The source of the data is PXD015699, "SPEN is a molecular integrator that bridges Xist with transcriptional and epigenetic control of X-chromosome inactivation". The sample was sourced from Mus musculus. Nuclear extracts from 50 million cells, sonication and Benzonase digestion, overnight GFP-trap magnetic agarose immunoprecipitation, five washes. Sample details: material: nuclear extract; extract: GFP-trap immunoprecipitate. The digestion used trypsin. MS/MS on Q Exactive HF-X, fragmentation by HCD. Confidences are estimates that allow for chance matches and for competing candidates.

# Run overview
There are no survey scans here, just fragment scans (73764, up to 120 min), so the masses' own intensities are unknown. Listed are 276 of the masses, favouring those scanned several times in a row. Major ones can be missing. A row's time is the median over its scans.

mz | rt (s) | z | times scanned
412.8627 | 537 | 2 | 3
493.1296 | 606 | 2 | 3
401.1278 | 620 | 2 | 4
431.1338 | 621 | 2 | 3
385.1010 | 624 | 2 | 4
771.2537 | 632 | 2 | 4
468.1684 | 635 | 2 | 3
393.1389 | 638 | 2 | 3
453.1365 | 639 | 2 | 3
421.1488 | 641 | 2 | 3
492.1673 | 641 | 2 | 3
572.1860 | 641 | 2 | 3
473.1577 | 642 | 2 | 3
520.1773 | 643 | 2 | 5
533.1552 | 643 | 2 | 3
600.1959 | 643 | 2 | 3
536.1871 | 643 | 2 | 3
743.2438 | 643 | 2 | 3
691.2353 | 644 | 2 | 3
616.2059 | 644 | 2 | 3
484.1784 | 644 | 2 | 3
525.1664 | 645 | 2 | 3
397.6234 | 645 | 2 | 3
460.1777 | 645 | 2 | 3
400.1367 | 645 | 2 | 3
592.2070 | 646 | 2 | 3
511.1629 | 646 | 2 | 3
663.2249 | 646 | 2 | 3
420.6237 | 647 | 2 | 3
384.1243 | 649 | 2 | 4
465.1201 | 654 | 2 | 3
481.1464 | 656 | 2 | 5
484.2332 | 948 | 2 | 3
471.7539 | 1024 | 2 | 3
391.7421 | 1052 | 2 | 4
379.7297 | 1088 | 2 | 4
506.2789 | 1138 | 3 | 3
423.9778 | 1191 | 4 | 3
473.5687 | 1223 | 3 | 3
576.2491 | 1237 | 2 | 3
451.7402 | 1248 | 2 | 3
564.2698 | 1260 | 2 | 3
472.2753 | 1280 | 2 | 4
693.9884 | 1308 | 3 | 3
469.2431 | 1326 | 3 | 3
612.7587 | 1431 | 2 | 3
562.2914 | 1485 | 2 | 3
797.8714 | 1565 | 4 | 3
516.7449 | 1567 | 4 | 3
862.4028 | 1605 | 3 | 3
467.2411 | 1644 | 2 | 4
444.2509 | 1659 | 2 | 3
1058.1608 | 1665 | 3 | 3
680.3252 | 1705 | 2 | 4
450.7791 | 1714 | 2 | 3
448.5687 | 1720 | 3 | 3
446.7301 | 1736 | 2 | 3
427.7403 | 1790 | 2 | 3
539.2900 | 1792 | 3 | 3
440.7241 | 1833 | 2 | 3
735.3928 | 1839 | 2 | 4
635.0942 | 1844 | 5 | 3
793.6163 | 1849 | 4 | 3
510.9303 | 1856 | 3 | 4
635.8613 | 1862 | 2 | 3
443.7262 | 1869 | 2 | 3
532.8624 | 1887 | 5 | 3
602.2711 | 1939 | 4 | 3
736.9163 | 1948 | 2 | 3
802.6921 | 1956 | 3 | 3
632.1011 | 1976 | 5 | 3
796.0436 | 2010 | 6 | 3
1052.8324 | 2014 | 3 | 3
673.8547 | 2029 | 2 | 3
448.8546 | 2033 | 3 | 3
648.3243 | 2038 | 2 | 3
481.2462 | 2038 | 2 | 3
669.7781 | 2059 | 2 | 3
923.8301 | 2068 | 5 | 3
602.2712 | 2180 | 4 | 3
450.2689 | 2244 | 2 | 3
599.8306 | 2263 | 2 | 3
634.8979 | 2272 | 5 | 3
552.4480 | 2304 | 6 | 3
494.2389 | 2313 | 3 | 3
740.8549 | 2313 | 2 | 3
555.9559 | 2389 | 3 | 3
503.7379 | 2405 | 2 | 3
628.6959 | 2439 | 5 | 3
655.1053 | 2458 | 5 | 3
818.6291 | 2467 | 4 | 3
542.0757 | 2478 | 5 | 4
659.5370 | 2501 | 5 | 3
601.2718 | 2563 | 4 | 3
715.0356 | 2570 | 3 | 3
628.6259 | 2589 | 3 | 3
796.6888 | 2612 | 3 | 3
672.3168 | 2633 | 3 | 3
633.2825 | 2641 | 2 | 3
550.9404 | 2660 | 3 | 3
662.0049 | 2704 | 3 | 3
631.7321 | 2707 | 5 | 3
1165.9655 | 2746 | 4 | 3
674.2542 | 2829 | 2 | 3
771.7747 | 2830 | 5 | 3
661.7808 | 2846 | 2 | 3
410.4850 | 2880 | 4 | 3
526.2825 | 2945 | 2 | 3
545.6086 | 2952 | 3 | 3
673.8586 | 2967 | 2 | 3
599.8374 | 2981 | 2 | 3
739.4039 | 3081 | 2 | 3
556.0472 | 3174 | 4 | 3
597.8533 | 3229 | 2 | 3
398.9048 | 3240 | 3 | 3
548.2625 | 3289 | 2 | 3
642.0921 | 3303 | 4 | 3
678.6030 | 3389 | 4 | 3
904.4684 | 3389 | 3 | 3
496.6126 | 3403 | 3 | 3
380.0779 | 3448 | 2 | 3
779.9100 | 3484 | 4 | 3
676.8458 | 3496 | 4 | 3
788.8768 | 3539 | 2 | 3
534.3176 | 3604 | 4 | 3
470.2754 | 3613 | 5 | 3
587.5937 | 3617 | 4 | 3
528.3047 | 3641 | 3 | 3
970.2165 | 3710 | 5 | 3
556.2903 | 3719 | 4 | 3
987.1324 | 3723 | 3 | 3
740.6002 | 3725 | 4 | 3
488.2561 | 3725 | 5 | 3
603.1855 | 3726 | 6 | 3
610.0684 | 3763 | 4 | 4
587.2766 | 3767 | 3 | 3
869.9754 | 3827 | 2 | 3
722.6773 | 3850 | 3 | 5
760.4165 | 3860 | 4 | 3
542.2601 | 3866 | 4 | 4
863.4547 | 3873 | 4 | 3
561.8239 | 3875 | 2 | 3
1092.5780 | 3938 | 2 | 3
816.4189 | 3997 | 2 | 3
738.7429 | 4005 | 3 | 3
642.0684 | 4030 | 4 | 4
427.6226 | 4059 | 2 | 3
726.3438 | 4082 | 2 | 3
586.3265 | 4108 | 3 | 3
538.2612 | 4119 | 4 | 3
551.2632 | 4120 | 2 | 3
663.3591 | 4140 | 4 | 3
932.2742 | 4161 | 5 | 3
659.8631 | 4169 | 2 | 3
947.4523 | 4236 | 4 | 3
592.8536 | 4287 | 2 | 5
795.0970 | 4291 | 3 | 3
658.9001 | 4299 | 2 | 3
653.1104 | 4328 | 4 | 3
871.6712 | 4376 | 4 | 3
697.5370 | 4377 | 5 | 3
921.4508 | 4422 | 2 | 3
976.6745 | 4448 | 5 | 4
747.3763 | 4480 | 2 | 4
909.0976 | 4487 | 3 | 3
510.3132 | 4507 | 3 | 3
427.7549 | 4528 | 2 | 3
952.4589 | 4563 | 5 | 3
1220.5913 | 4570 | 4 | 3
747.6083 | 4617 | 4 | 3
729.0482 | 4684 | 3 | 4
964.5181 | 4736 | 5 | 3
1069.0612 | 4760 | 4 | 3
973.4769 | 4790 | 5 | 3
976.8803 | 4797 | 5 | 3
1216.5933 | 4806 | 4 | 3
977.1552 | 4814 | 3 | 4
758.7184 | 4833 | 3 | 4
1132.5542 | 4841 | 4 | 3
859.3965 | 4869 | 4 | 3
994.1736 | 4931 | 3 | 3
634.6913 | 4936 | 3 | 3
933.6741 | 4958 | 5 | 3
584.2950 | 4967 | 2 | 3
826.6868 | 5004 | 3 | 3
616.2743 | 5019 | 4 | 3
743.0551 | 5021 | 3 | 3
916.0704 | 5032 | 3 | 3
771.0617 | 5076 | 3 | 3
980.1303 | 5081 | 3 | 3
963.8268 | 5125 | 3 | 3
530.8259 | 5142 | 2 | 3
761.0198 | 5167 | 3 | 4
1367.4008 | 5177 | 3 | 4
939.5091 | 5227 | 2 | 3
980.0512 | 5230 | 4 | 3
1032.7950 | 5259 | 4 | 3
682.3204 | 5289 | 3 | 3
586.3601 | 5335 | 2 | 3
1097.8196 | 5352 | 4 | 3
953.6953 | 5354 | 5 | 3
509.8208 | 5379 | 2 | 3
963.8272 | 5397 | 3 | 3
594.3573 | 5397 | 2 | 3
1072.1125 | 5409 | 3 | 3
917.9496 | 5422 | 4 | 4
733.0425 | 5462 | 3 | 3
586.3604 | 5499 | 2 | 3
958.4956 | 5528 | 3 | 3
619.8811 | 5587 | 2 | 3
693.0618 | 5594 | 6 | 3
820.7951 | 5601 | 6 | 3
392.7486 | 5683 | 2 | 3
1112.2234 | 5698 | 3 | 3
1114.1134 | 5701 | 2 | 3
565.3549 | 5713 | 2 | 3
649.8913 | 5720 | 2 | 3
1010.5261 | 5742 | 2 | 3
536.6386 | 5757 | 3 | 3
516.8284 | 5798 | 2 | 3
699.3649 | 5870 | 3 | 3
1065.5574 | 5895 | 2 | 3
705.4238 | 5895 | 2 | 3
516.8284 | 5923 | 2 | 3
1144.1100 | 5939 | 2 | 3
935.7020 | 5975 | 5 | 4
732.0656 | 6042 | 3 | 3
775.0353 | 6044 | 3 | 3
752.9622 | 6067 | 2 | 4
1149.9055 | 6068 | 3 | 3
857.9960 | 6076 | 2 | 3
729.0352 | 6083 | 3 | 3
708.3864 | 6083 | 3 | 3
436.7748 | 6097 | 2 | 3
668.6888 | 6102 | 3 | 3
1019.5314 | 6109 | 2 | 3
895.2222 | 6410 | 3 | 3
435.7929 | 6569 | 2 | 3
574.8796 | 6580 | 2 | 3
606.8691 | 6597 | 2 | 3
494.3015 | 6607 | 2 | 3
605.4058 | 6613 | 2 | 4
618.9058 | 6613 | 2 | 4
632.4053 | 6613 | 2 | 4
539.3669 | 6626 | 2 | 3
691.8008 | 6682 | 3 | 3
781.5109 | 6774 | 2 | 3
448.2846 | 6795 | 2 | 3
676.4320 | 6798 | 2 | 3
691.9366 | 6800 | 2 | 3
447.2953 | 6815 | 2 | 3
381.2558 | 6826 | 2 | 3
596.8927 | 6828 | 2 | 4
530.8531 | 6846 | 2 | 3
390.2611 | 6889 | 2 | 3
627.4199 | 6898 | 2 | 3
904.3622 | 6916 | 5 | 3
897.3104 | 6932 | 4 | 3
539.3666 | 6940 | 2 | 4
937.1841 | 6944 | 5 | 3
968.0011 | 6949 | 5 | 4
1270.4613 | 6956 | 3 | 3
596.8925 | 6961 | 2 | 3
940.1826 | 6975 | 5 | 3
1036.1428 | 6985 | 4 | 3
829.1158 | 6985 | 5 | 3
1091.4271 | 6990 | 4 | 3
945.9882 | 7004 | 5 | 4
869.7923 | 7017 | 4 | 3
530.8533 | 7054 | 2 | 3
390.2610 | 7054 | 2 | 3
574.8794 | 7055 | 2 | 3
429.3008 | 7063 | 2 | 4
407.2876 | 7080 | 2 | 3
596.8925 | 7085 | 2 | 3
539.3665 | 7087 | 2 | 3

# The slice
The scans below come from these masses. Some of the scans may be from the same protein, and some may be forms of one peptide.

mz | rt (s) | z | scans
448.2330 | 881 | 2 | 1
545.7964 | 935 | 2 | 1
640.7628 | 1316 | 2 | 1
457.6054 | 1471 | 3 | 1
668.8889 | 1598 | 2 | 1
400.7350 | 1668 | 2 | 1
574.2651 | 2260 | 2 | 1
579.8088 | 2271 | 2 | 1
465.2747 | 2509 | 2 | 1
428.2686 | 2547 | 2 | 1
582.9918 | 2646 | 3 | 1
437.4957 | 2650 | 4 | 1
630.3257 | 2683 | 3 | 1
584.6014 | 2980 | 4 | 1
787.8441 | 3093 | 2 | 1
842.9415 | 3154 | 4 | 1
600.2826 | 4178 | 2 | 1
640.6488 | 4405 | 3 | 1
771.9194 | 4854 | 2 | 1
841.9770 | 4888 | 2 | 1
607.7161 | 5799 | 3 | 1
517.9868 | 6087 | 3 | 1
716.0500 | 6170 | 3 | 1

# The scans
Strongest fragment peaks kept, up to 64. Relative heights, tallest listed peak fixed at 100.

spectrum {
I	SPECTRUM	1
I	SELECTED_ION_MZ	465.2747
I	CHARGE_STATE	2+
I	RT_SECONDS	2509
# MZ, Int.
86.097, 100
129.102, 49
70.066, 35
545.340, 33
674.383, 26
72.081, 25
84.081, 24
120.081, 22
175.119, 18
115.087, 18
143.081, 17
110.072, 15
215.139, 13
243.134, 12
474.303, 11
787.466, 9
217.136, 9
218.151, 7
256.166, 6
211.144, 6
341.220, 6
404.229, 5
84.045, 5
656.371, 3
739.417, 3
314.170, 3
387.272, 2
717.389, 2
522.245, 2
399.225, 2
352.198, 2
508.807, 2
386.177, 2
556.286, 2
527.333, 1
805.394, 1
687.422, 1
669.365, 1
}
Proposed peptide: AALEASVLR - very strong, 99%
From: Putative GTP-binding protein 6 (Gtpbp6, Q3U6U5)
Matched peaks:
m/z 72.081: immonium V
m/z 84.045: immonium E-18
m/z 86.097: immonium L/I
m/z 115.087: a2
m/z 143.081: b2
m/z 175.119: y1
m/z 215.139: internal-LE-28
m/z 243.134: internal-LE
m/z 256.166: b3
m/z 314.170: internal-ALE
m/z 387.272: y3
m/z 474.303: y4
m/z 527.333: y5-18
m/z 545.340: y5
m/z 656.371: y6-18
m/z 674.383: y6
m/z 787.466: y7

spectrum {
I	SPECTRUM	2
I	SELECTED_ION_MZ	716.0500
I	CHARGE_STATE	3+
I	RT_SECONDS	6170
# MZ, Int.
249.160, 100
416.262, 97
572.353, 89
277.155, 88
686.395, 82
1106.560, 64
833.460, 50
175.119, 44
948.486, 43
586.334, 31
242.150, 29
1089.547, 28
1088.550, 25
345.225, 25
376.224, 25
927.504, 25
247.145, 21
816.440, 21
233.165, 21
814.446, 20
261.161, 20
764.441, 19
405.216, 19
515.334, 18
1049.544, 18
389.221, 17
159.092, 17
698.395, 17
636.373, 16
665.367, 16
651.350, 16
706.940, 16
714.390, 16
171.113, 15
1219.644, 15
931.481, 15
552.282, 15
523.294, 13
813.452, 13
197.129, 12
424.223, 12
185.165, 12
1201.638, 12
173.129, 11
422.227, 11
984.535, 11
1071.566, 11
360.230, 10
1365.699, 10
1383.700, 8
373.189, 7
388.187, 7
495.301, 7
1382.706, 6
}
Proposed peptide: YLVFLQYLGTDFNGVAAVR - very strong, 99%
From: tRNA pseudouridine synthase-like 1 (Pusl1, A2ADA5)
Matched peaks:
m/z 171.113: internal-LG
m/z 175.119: y1
m/z 233.165: internal-FL-28
m/z 242.150: internal-LQ
m/z 247.145: internal-VF
m/z 249.160: a2
m/z 261.161: internal-FL
m/z 277.155: b2
m/z 345.225: y3
m/z 360.230: internal-LVF
m/z 376.224: b3
m/z 389.221: internal-FLQ
m/z 405.216: internal-LQY
m/z 416.262: y4
m/z 515.334: y5
m/z 523.294: b4
m/z 552.282: internal-FLQY
m/z 572.353: y6
m/z 636.373: b5
m/z 686.395: y7
m/z 764.441: b6
m/z 816.440: y8-17
m/z 833.460: y8
m/z 927.504: b7
m/z 948.486: y9
m/z 1049.544: y10
m/z 1088.550: y11-18
m/z 1089.547: y11-18 13C
m/z 1106.560: y11
m/z 1201.638: y12-18
m/z 1219.644: y12
m/z 1382.706: y13
m/z 1383.700: y13 13C

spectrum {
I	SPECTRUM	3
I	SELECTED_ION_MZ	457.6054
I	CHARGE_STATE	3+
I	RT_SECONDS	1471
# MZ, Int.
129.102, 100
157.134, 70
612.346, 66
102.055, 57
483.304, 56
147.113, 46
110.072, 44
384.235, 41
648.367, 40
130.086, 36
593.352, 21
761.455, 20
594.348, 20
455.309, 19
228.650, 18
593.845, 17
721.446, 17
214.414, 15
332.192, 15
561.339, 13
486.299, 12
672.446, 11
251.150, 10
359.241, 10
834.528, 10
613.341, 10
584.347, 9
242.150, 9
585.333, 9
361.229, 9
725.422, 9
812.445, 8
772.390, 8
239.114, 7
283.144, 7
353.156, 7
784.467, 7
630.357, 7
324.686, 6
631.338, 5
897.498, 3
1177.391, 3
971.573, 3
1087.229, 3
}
Proposed peptide: ALNTHLKHPAIR - very strong, 99%
From: tRNA pseudouridine synthase-like 1 (Pusl1, A2ADA5)
Matched peaks:
m/z 110.072: immonium H
m/z 157.134: a2
m/z 228.650: y4^2
m/z 353.156: internal-NTH
m/z 359.241: y3
m/z 361.229: y6^2
m/z 486.299: y8^2
m/z 585.333: y10-17^2
m/z 593.352: y5
m/z 593.845: y10^2
m/z 594.348: y10^2 13C
m/z 721.446: y6
m/z 834.528: y7
m/z 897.498: b8-18
Probable co-eluting peptide: RINVELSTKGQK, charge 3, m/z 458.27; its peaks: y1 147.113, y3 332.192, b3 384.235, b4 483.304, y5 561.339, b5 612.346, y6 648.367, y7 761.455

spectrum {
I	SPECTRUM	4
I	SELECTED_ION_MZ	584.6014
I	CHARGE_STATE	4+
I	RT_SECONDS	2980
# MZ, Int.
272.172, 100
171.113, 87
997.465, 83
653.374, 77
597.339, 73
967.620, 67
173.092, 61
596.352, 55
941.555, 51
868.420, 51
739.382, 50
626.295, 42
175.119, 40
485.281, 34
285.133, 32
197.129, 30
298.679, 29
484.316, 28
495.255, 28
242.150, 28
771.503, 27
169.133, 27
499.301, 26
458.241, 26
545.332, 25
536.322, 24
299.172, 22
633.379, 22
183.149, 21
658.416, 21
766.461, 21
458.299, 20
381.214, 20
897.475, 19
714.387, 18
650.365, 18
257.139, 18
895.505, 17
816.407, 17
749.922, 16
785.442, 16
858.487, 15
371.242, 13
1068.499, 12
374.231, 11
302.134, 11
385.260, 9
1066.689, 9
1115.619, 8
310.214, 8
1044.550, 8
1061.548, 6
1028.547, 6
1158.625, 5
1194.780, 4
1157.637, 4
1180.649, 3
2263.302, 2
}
Proposed peptide: AVAVLPTTHNHKVPVLISPTLK - strong, 90%
From: Tyrosine-protein kinase ABL2 (Abl2, Q4JIM5)
Matched peaks:
m/z 171.113: b2
m/z 242.150: b3
m/z 310.214: internal-VLP
m/z 381.214: b11^3
m/z 458.299: y4
m/z 484.316: y9^2
m/z 545.332: y5
m/z 658.416: y6
m/z 771.503: y7
m/z 941.555: y17^2
m/z 967.620: y9
m/z 1066.689: y10
m/z 1194.780: y11

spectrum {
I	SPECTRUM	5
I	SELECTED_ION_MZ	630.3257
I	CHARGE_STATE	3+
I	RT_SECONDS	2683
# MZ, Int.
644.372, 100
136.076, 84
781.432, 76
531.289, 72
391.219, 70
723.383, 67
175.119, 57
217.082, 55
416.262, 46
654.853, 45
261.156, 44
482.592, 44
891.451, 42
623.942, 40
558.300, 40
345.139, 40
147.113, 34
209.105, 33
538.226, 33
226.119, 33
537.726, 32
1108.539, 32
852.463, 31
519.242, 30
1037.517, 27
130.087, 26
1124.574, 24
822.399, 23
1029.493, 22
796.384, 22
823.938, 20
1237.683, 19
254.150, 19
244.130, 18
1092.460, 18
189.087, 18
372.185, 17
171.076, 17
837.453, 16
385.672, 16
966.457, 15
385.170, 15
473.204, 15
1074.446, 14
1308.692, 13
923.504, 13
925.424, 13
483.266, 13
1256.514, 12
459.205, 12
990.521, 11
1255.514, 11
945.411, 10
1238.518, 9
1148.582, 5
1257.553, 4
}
Proposed peptide: TDAGVHALSNAAHLDIQR - very strong, 99%
From: tRNA pseudouridine synthase-like 1 (Pusl1, A2ADA5)
Matched peaks:
m/z 175.119: y1
m/z 189.087: a2
m/z 209.105: internal-HA
m/z 217.082: b2
m/z 345.139: b4
m/z 391.219: y6^2
m/z 416.262: y3
m/z 531.289: y4
m/z 558.300: y16^3
m/z 644.372: y5
m/z 654.853: y12^2
m/z 723.383: y13^2
m/z 781.432: y6
m/z 852.463: y7
m/z 923.504: y8
m/z 966.457: b10
m/z 1108.539: b12
m/z 1124.574: y10
m/z 1308.692: y12

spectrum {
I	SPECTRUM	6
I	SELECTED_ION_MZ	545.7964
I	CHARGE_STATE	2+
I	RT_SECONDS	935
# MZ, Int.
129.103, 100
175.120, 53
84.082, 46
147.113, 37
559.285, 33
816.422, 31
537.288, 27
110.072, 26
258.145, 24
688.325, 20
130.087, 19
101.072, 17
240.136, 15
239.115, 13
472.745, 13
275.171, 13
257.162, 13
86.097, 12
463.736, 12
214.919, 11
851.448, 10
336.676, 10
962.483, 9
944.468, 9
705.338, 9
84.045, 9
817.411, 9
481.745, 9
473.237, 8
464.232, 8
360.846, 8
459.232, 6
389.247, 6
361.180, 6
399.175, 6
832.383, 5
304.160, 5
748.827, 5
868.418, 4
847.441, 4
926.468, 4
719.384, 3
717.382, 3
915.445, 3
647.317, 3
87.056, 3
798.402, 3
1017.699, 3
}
Proposed peptide: RSSLDEKQK - moderate, 80%; alternatively something unlisted - very weak, 20%
From: Arginine and glutamate-rich protein 1 (Arglu1, Q3UL36), if the peptide is right
Matched peaks:
m/z 84.045: immonium E-18
m/z 84.082: immonium K-17
m/z 86.097: immonium L/I
m/z 101.072: immonium Q
m/z 129.103: y1-18
m/z 130.087: y1-17
m/z 147.113: y1
m/z 257.162: y2-18
m/z 258.145: y2-17
m/z 275.171: y2
m/z 459.232: y8-17^2
m/z 463.736: b8-18^2
m/z 464.232: b8-17^2
m/z 472.745: b8^2
m/z 537.288: prec-17^2
m/z 559.285: b5
m/z 688.325: b6
m/z 798.402: b7-18
m/z 816.422: b7
m/z 847.441: y7
m/z 926.468: b8-18
m/z 944.468: b8

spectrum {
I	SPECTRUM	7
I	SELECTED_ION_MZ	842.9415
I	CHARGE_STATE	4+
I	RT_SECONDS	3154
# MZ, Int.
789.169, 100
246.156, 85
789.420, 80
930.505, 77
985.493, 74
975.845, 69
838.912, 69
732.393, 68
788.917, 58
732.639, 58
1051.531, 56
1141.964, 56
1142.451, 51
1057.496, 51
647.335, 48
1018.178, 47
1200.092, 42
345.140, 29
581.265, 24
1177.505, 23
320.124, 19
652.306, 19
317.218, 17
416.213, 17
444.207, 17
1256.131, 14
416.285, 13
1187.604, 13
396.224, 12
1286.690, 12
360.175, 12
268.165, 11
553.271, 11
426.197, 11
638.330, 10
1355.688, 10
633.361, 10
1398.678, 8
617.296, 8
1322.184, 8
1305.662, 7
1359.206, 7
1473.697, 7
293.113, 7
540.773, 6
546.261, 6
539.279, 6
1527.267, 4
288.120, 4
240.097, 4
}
Proposed peptide: TDAGVHALSNAAHLDIQRRPGQSPFSPEVVAK - strong, 90%
From: tRNA pseudouridine synthase-like 1 (Pusl1, A2ADA5)
Matched peaks:
m/z 288.120: b3
m/z 317.218: y3
m/z 345.140: b4
m/z 416.213: a5
m/z 416.285: y4
m/z 426.197: b5-18
m/z 444.207: b5
m/z 546.261: b12-17^2
m/z 553.271: a6
m/z 581.265: b6
m/z 652.306: b7
m/z 788.917: y30^4
m/z 789.169: y30^4 13C
m/z 789.420: y30^4 13C2
m/z 975.845: y27^3
m/z 1018.178: b29^3
m/z 1355.688: b26-17^2
m/z 1359.206: y25^2
m/z 1473.697: b15

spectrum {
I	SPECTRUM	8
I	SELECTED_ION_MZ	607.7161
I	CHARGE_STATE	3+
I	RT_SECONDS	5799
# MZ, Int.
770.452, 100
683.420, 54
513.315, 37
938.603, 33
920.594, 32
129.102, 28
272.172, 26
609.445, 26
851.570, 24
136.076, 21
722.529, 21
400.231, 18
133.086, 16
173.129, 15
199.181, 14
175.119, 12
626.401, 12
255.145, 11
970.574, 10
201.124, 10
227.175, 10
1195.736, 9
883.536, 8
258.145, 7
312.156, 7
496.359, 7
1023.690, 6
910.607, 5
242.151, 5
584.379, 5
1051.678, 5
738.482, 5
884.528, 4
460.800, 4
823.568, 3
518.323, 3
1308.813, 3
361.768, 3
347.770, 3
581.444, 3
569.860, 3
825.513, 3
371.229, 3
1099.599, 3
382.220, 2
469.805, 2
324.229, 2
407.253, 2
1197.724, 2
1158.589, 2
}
Proposed peptide: LRLLLLESISGLLQPR - very strong, 99%
From: Proline-, glutamic acid- and leucine-rich protein 1 (Pelp1, Q9DBD5)
Matched peaks:
m/z 173.129: internal-SI-28
m/z 175.119: y1
m/z 199.181: internal-LL-28
m/z 201.124: internal-SI
m/z 227.175: internal-LL
m/z 242.151: internal-LQ
m/z 255.145: y2-17
m/z 258.145: internal-ISG
m/z 272.172: y2
m/z 361.768: b6^2
m/z 371.229: internal-ISGL
m/z 382.220: y3-18
m/z 400.231: y3
m/z 460.800: b8-18^2
m/z 469.805: b8^2
m/z 496.359: b4
m/z 513.315: y4
m/z 569.860: b10^2
m/z 609.445: b5
m/z 626.401: y5
m/z 683.420: y6
m/z 722.529: b6
m/z 770.452: y7
m/z 851.570: b7
m/z 883.536: y8
m/z 910.607: a8
m/z 920.594: b8-18
m/z 938.603: b8
m/z 970.574: y9
m/z 1023.690: a9
m/z 1051.678: b9
m/z 1195.736: b11
m/z 1308.813: b12

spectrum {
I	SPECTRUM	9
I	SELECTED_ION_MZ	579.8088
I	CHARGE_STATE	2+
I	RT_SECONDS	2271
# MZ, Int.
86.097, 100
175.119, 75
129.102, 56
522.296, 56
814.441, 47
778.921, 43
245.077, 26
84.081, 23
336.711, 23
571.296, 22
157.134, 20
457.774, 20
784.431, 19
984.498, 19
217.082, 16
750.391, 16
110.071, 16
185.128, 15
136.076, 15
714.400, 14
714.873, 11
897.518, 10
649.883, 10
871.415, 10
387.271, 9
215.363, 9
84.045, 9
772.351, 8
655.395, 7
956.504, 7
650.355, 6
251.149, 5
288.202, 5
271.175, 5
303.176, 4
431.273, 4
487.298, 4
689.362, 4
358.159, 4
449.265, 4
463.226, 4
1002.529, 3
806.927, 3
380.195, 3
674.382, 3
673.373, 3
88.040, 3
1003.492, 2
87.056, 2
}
Proposed peptide: DEIEREVLR - very strong, 99%
From: Arginine and glutamate-rich protein 1 (Arglu1, Q3UL36)
Matched peaks:
m/z 84.045: immonium E-18
m/z 86.097: immonium L/I
m/z 88.040: a1
m/z 175.119: y1
m/z 217.082: a2
m/z 245.077: b2
m/z 271.175: y2-17
m/z 288.202: y2
m/z 336.711: y5^2
m/z 358.159: b3
m/z 387.271: y3
m/z 449.265: y7-17^2
m/z 457.774: y7^2
m/z 522.296: y8^2
m/z 571.296: prec-17^2
m/z 655.395: y5-17
m/z 772.351: b6
m/z 784.431: y6-17
m/z 871.415: b7
m/z 897.518: y7-17
m/z 956.504: a8
m/z 984.498: b8

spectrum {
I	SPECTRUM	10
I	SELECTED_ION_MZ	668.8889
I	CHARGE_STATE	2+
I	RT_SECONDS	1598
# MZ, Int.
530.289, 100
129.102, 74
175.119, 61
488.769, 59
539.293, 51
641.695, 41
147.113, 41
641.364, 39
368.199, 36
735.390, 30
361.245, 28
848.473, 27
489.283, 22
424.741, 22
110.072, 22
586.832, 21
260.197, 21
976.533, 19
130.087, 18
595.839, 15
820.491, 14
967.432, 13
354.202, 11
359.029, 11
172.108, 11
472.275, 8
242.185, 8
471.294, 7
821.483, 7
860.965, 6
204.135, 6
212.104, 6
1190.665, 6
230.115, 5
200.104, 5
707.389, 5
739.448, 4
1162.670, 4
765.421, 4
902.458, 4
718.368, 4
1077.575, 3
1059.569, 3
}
Proposed peptide: RELQAHIQTLK - very strong, 99%
From: OTU domain-containing protein 6A (Otud6a, Q6IE21)
Matched peaks:
m/z 110.072: immonium H
m/z 129.102: y1-18
m/z 130.087: y1-17
m/z 147.113: y1
m/z 172.108: internal-QA-28
m/z 200.104: internal-QA
m/z 212.104: internal-QT-18
m/z 230.115: internal-QT
m/z 242.185: y2-18
m/z 260.197: y2
m/z 361.245: y3
m/z 368.199: b6^2
m/z 424.741: b7^2
m/z 471.294: y4-18
m/z 472.275: y4-17
m/z 488.769: b8^2
m/z 530.289: b9-18^2
m/z 539.293: b9^2
m/z 586.832: b10-18^2
m/z 595.839: b10^2
m/z 718.368: b6-17
m/z 735.390: b6
m/z 739.448: y6
m/z 848.473: b7
m/z 976.533: b8
m/z 1059.569: b9-18
m/z 1077.575: b9
m/z 1162.670: a10
m/z 1190.665: b10

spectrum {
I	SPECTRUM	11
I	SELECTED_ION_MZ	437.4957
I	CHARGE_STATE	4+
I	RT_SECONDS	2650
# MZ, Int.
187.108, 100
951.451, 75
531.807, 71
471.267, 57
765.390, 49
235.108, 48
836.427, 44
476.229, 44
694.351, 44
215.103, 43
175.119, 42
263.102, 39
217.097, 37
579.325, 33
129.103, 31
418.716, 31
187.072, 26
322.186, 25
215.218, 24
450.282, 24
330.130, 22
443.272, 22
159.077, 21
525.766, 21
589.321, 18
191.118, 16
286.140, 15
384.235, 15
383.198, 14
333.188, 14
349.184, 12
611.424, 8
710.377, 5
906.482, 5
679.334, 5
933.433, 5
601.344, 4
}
Proposed peptide: RLNSVDPVRFTISSR - very strong, 99%
From: tRNA pseudouridine synthase-like 1 (Pusl1, A2ADA5)
Matched peaks:
m/z 175.119: y1
m/z 349.184: y3
m/z 383.198: b7-17^2
m/z 384.235: b3
m/z 443.272: a4
m/z 471.267: b4
m/z 531.807: y9^2
m/z 589.321: y10^2
m/z 601.344: internal-PVRFT
m/z 710.377: y6
m/z 765.390: b7-17
Probable co-eluting peptide: FDVDAADEKFR, charge 3, m/z 438.21; its peaks: b2 263.102, y2 322.186, y3 450.282, y4 579.325, y5 694.351, y7 836.427, y8 951.451

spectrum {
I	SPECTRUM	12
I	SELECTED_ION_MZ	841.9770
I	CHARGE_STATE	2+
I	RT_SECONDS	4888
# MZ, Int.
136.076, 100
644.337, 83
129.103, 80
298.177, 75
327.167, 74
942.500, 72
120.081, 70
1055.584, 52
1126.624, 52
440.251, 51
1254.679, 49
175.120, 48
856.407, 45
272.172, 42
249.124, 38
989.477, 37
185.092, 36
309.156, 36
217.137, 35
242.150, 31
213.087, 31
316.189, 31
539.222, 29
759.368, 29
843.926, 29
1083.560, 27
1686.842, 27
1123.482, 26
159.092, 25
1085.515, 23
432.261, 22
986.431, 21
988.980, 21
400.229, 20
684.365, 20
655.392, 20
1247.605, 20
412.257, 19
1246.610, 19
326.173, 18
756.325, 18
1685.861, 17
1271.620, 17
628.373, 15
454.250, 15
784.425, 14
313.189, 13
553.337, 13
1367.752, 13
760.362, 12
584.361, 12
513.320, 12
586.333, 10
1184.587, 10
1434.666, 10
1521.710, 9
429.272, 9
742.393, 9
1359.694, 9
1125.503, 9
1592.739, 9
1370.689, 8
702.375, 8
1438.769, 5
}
Proposed peptide: TTLIQALTGEAALQPR - very strong, 99%
From: Putative GTP-binding protein 6 (Gtpbp6, Q3U6U5)
Matched peaks:
m/z 175.120: y1
m/z 185.092: b2-18
m/z 272.172: y2
m/z 298.177: b3-18
m/z 313.189: internal-IQA
m/z 316.189: b3
m/z 400.229: y3
m/z 429.272: b4
m/z 513.320: y4
m/z 584.361: y5
m/z 628.373: b6
m/z 655.392: y6
m/z 784.425: y7
m/z 942.500: y9
m/z 1055.584: y10
m/z 1126.624: y11
m/z 1254.679: y12
m/z 1367.752: y13
Probable co-eluting peptide: YLQSNSSSHTRPFSAIAELLDNAVDPDVSAR, charge 4, m/z 840.92; its peaks: y6 644.337, y7 759.368, y12 1271.620, b14 1592.739

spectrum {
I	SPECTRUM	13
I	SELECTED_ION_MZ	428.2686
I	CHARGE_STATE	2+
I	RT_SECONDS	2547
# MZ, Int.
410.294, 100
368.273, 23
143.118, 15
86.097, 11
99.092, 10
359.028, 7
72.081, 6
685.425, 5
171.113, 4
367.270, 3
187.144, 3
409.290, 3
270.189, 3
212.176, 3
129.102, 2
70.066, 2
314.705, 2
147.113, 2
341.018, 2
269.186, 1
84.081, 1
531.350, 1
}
Proposed peptide: AVGPASILK - very strong, 99%
From: Zinc finger Ran-binding domain-containing protein 2 (Zranb2, Q9R020)
Matched peaks:
m/z 70.066: immonium P
m/z 72.081: immonium V
m/z 84.081: immonium K-17
m/z 86.097: immonium L/I
m/z 129.102: y1-18
m/z 143.118: a2
m/z 147.113: y1
m/z 171.113: b2
m/z 314.705: y6^2
m/z 531.350: y5
m/z 685.425: y7

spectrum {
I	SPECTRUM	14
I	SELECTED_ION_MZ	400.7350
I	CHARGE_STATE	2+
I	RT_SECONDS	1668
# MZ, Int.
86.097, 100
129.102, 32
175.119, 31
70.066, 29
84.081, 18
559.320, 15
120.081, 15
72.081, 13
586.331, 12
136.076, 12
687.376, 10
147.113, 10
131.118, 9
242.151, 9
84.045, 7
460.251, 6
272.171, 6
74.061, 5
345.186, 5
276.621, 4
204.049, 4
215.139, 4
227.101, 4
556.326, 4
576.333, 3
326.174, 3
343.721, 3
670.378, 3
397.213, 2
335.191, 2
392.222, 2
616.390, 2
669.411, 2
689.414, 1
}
Proposed peptide: LTQVSPR - weak, 45%; alternatively LQVSTPR - very weak, 15%; alternatively something unlisted - weak, 40%
The fragments do not clearly separate these candidates.
Matched peaks for the first candidate:
m/z 70.066: immonium P
m/z 72.081: immonium V
m/z 74.061: immonium T
m/z 84.045: immonium Q-17
m/z 86.097: immonium L/I
m/z 175.119: y1
m/z 215.139: b2
m/z 272.171: y2
m/z 326.174: b3-17
m/z 335.191: y6-18^2
m/z 392.222: prec-17^2
m/z 586.331: y5
m/z 687.376: y6

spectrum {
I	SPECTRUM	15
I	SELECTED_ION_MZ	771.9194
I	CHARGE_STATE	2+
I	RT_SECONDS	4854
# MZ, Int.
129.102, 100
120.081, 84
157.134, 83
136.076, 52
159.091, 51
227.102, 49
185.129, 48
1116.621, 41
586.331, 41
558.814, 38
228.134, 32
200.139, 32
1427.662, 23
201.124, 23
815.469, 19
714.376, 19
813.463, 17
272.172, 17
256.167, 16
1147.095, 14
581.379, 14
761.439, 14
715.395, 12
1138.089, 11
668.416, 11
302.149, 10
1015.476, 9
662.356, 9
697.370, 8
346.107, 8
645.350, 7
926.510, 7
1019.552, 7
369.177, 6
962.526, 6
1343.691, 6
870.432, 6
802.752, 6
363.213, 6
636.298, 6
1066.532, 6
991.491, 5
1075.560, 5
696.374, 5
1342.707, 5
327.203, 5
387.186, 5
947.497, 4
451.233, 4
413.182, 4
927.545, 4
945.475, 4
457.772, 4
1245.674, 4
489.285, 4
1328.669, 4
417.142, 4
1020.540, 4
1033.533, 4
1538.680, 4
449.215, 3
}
Proposed peptide: SLPEPGFFSPVIPR - very strong, 99%
From: RNA-binding protein 44 (Rbm44, Q3V089)
Matched peaks:
m/z 120.081: immonium F
m/z 201.124: b2
m/z 272.172: y2
m/z 302.149: internal-PGF
m/z 558.814: y10^2
m/z 581.379: y5
m/z 668.416: y6
m/z 815.469: y7
m/z 1019.552: y9
m/z 1116.621: y10
m/z 1245.674: y11
m/z 1342.707: y12

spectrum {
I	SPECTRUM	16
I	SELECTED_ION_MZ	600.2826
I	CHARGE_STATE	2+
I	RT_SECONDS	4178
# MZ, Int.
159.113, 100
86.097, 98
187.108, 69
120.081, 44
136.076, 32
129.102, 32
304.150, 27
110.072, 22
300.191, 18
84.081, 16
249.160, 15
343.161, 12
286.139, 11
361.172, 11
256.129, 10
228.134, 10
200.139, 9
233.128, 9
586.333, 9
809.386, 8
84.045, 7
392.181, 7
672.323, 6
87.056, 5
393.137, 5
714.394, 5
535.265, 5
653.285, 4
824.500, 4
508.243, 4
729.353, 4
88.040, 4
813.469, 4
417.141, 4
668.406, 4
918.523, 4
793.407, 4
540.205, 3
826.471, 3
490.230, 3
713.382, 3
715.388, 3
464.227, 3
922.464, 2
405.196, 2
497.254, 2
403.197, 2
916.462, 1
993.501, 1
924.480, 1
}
Proposed peptide: SVLYDNFGPTS - very strong, 99%
From: tRNA pseudouridine synthase-like 1 (Pusl1, A2ADA5)
Matched peaks:
m/z 86.097: immonium L/I
m/z 87.056: immonium N
m/z 88.040: y1-18
m/z 120.081: immonium F
m/z 136.076: immonium Y
m/z 159.113: a2
m/z 187.108: b2
m/z 256.129: internal-GPT
m/z 286.139: y3-18
m/z 300.191: b3
m/z 304.150: y3
m/z 343.161: y4-18
m/z 361.172: y4
m/z 392.181: internal-LYD
m/z 403.197: internal-FGPT
m/z 490.230: y5-18
m/z 508.243: y5

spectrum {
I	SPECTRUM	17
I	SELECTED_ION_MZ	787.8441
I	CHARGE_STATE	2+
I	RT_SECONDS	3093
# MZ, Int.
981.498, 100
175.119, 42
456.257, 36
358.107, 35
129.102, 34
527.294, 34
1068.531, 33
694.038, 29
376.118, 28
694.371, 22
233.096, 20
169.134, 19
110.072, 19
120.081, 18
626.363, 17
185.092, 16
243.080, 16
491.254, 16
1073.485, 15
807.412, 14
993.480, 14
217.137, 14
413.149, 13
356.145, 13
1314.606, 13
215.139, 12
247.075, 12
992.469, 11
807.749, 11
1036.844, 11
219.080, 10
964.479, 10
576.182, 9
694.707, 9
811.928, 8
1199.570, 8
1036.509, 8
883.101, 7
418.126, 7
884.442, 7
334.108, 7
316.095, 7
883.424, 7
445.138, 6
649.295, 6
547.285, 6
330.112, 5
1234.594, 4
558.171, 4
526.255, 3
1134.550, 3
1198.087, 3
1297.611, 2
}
Proposed peptide: EMDMSPEEVAPSPR - very strong, 99%
From: E3 ubiquitin-protein ligase TRIM32 (Trim32, Q8CH72)
Matched peaks:
m/z 175.119: y1
m/z 185.092: internal-SP
m/z 219.080: internal-MS
m/z 233.096: a2
m/z 243.080: b2-18
m/z 247.075: internal-MD
m/z 316.095: internal-DMS-18
m/z 334.108: internal-DMS
m/z 356.145: internal-PEE
m/z 358.107: b3-18
m/z 376.118: b3
m/z 456.257: y4
m/z 491.254: y9^2
m/z 526.255: y10-17^2
m/z 527.294: y5
m/z 576.182: b5-18
m/z 626.363: y6
m/z 649.295: y12-17^2
m/z 884.442: y8
m/z 964.479: y9-17
m/z 981.498: y9
m/z 1068.531: y10
m/z 1199.570: y11
m/z 1314.606: y12

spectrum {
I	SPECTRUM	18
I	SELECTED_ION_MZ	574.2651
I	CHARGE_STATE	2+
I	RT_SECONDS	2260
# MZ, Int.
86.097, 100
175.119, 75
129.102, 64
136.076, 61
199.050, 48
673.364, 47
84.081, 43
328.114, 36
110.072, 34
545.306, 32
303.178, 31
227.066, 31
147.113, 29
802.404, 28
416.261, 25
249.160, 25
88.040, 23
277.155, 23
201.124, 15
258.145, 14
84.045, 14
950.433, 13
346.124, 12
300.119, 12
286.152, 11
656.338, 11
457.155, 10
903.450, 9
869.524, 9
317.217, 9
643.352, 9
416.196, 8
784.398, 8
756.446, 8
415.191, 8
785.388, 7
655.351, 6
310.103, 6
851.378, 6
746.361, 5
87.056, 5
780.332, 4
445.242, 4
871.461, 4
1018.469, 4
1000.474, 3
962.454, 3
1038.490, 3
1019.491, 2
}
Proposed peptide: [+42.0106]-SDTEQELQR - very strong, 99%
From: OTU domain-containing protein 6A (Otud6a, Q6IE21)
Matched peaks:
m/z 84.045: immonium E-18
m/z 86.097: immonium L/I
m/z 88.040: immonium D
m/z 175.119: y1
m/z 227.066: b2-18
m/z 286.152: y2-17
m/z 303.178: y2
m/z 328.114: b3-18
m/z 346.124: b3
m/z 416.261: y3
m/z 457.155: b4-18
m/z 545.306: y4
m/z 655.351: y5-18
m/z 656.338: y5-17
m/z 673.364: y5
m/z 784.398: y6-18
m/z 785.388: y6-17
m/z 802.404: y6
m/z 903.450: y7
m/z 1000.474: y8-18
m/z 1018.469: y8

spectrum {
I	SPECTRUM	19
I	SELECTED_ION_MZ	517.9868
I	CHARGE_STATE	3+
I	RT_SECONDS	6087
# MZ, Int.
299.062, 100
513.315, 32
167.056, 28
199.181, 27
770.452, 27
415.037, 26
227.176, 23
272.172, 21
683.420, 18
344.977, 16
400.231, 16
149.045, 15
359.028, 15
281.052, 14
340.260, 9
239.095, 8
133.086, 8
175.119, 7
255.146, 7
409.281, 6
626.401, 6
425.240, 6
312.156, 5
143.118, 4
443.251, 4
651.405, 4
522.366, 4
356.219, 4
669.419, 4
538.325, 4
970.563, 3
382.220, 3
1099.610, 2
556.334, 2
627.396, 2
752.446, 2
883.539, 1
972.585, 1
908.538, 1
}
Compared with scan 8, the neutral mass is about 269.19 Da lighter. Recurring here: scan 8's y2, y3, y4, y5, y6, y7, y8 and y9. Shifted by that mass: scan 8's b4 to 227.176 (b2 here), b5 to 340.260 (b3 here), b8 to 669.419 (b6 here).
Proposed peptide: LLLLESISGLLQPR - very strong, 99%
From: Proline-, glutamic acid- and leucine-rich protein 1 (Pelp1, Q9DBD5)
Matched peaks:
m/z 175.119: y1
m/z 199.181: a2
m/z 227.176: b2
m/z 255.146: y2-17
m/z 272.172: y2
m/z 340.260: b3
m/z 356.219: internal-LLE
m/z 382.220: y3-18
m/z 400.231: y3
m/z 443.251: internal-LLES
m/z 513.315: y4
m/z 626.401: y5
m/z 651.405: b6-18
m/z 669.419: b6
m/z 683.420: y6
m/z 752.446: y7-18
m/z 770.452: y7
m/z 883.539: y8
m/z 908.538: b9-18
m/z 970.563: y9
m/z 1099.610: y10

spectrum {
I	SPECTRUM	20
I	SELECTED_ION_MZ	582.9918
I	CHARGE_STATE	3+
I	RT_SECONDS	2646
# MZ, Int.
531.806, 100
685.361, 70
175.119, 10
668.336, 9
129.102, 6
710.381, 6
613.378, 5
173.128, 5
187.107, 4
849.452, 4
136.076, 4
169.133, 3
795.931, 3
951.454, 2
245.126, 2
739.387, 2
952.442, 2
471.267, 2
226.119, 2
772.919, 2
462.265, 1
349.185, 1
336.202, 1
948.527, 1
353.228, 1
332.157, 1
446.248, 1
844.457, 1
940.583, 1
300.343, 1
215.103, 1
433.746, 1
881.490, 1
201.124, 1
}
Same neutral mass as scan 11, in a different charge state and at about the same time. Recurring here: scan 11's b4, y1, y3, y6 and y9^2.
Proposed peptide: RLNSVDPVRFTISSR - very strong, 99%
From: tRNA pseudouridine synthase-like 1 (Pusl1, A2ADA5)
Matched peaks:
m/z 173.128: internal-IS-28
m/z 175.119: y1
m/z 187.107: internal-SV
m/z 201.124: internal-IS
m/z 215.103: internal-VD
m/z 245.126: y2-17
m/z 332.157: y3-17
m/z 349.185: y3
m/z 353.228: internal-PVR
m/z 433.746: y7^2
m/z 462.265: y4
m/z 471.267: b4
m/z 531.806: y9^2
m/z 668.336: b6-17
m/z 685.361: b6
m/z 710.381: y6
m/z 739.387: y13^2
m/z 795.931: y14^2
m/z 849.452: y7-17
m/z 881.490: b8
m/z 948.527: y8-17

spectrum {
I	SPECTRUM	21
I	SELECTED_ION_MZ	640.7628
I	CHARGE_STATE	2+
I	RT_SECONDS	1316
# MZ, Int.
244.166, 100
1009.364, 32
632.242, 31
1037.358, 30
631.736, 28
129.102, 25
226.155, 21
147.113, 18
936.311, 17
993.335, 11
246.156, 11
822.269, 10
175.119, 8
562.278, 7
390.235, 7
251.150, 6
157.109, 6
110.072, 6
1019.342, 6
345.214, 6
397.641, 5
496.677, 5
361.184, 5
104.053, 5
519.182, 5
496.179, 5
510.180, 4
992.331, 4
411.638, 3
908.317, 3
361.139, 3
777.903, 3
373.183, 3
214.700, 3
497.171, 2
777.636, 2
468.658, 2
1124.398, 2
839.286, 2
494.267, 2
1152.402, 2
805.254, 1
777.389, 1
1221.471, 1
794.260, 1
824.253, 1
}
Proposed peptide: RSE[-18.0106]CNM[+15.9949]CNTPK - very weak, 30%; alternatively RS[-18.0106]ECNM[+15.9949]CNTPK - very weak, 30%; alternatively something unlisted - weak, 40%
Positional isomers that this scan does not fully resolve.
From: Zinc finger Ran-binding domain-containing protein 2 (Zranb2, Q9R020), if the peptide is right
Matched peaks for the first candidate:
m/z 104.053: immonium M
m/z 129.102: y1-18
m/z 147.113: y1
m/z 226.155: y2-18
m/z 244.166: y2
m/z 345.214: y3
m/z 411.638: b7^2
m/z 468.658: b8^2
m/z 510.180: b9-18^2
m/z 519.182: b9^2
m/z 822.269: b7
m/z 908.317: a8
m/z 936.311: b8
m/z 1009.364: a9
m/z 1019.342: b9-18
m/z 1037.358: b9

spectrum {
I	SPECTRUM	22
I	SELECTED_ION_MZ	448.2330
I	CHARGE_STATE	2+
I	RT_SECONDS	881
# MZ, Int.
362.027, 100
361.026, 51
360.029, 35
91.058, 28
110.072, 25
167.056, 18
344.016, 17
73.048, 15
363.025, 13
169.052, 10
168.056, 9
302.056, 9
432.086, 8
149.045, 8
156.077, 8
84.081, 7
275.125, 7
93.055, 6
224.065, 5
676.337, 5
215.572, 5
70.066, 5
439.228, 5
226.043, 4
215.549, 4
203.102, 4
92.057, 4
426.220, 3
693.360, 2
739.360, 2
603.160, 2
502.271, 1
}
Proposed peptide: TTSSSTRR - weak, 60%; alternatively something unlisted - weak, 40%
From: Keratin, type II cytoskeletal 1 (KRT1, P04264, Homo sapiens) (or a close relative), a common contaminant, if the peptide is right
Matched peaks:
m/z 203.102: b2
m/z 439.228: prec-18^2
m/z 502.271: y4-17
m/z 676.337: y6-17
m/z 693.360: y6

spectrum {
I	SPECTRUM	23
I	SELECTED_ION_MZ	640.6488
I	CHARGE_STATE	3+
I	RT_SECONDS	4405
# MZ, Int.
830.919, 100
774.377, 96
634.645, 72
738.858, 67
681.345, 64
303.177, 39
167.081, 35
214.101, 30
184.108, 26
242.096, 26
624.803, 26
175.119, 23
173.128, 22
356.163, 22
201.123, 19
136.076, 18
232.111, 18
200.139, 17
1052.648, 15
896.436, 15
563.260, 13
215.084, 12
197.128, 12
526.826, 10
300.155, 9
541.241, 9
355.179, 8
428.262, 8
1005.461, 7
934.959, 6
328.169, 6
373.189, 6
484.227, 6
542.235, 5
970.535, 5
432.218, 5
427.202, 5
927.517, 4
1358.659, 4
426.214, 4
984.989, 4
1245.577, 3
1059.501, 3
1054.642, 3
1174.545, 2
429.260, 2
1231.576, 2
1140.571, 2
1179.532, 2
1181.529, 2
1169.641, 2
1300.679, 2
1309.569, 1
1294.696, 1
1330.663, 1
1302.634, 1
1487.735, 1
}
Proposed peptide: QMLADISRLEAEMEQR - very strong, 99%
From: OTU domain-containing protein 6A (Otud6a, Q6IE21)
Matched peaks:
m/z 173.128: internal-IS-28
m/z 175.119: y1
m/z 201.123: internal-IS
m/z 232.111: a2
m/z 242.096: b2-18
m/z 300.155: internal-LAD
m/z 303.177: y2
m/z 355.179: b3-18
m/z 356.163: b3-17
m/z 373.189: b3
m/z 426.214: b4-18
m/z 427.202: b4-17
m/z 432.218: y3
m/z 541.241: b5-18
m/z 563.260: y4
m/z 624.803: y10^2
m/z 634.645: prec-18^3
m/z 681.345: y11^2
m/z 738.858: y12^2
m/z 774.377: y13^2
m/z 830.919: y14^2
m/z 896.436: y15^2
m/z 1005.461: y8
m/z 1140.571: b10-17
m/z 1231.576: y10-17

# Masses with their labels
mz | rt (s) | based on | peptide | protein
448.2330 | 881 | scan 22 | TTSSSTRR (uncertain) | KRT1 of Homo sapiens (or a close relative), a contaminant, if the peptide is right
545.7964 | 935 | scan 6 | RSSLDEKQK (uncertain) | Arglu1, if the peptide is right
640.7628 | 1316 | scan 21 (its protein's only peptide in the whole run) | RSE[-18.0106]CNM[+15.9949]CNTPK (only a guess) | Zranb2, if the peptide is right (rests on one peptide)
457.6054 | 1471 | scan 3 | ALNTHLKHPAIR | Pusl1
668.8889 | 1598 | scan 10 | RELQAHIQTLK | Otud6a
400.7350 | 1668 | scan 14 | LTQVSPR (only a guess) | -
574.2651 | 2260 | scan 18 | [+42.0106]-SDTEQELQR | Otud6a
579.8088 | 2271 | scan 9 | DEIEREVLR | Arglu1
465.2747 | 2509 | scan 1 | AALEASVLR | Gtpbp6
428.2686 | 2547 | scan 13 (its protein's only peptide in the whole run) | AVGPASILK | Zranb2 (rests on one peptide)
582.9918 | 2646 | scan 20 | RLNSVDPVRFTISSR | Pusl1
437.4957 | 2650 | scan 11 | RLNSVDPVRFTISSR | Pusl1
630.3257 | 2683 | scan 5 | TDAGVHALSNAAHLDIQR | Pusl1
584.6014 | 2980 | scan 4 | AVAVLPTTHNHKVPVLISPTLK | Abl2
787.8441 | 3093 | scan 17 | EMDMSPEEVAPSPR | Trim32
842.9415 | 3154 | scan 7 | TDAGVHALSNAAHLDIQRRPGQSPFSPEVVAK | Pusl1
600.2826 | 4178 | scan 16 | SVLYDNFGPTS | Pusl1
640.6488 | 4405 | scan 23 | QMLADISRLEAEMEQR | Otud6a
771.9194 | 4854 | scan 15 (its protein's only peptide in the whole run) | SLPEPGFFSPVIPR | Rbm44 (rests on one peptide)
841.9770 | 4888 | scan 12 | TTLIQALTGEAALQPR | Gtpbp6
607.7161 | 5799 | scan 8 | LRLLLLESISGLLQPR | Pelp1
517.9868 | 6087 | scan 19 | LLLLESISGLLQPR | Pelp1
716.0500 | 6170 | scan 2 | YLVFLQYLGTDFNGVAAVR | Pusl1

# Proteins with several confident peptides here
- Scans 1 and 12: 2 peptides of Putative GTP-binding protein 6 (Gtpbp6, Q3U6U5). These scans cover residues 298-313 and 439-447 of its 514 residues.
- Scans 2, 3, 5, 7, 11, 16 and 20: 6 peptides of tRNA pseudouridine synthase-like 1 (Pusl1, A2ADA5). These scans cover residues 14-32, 50-108 and 281-291 of its 291 residues.
- Scans 8 and 19: 2 peptides of Proline-, glutamic acid- and leucine-rich protein 1 (Pelp1, Q9DBD5). These scans cover residues 33-48 of its 1123 residues.
- Scans 10, 18 and 23: 3 peptides of OTU domain-containing protein 6A (Otud6a, Q6IE21). These scans cover residues 2-10, 20-30 and 43-58 of its 290 residues.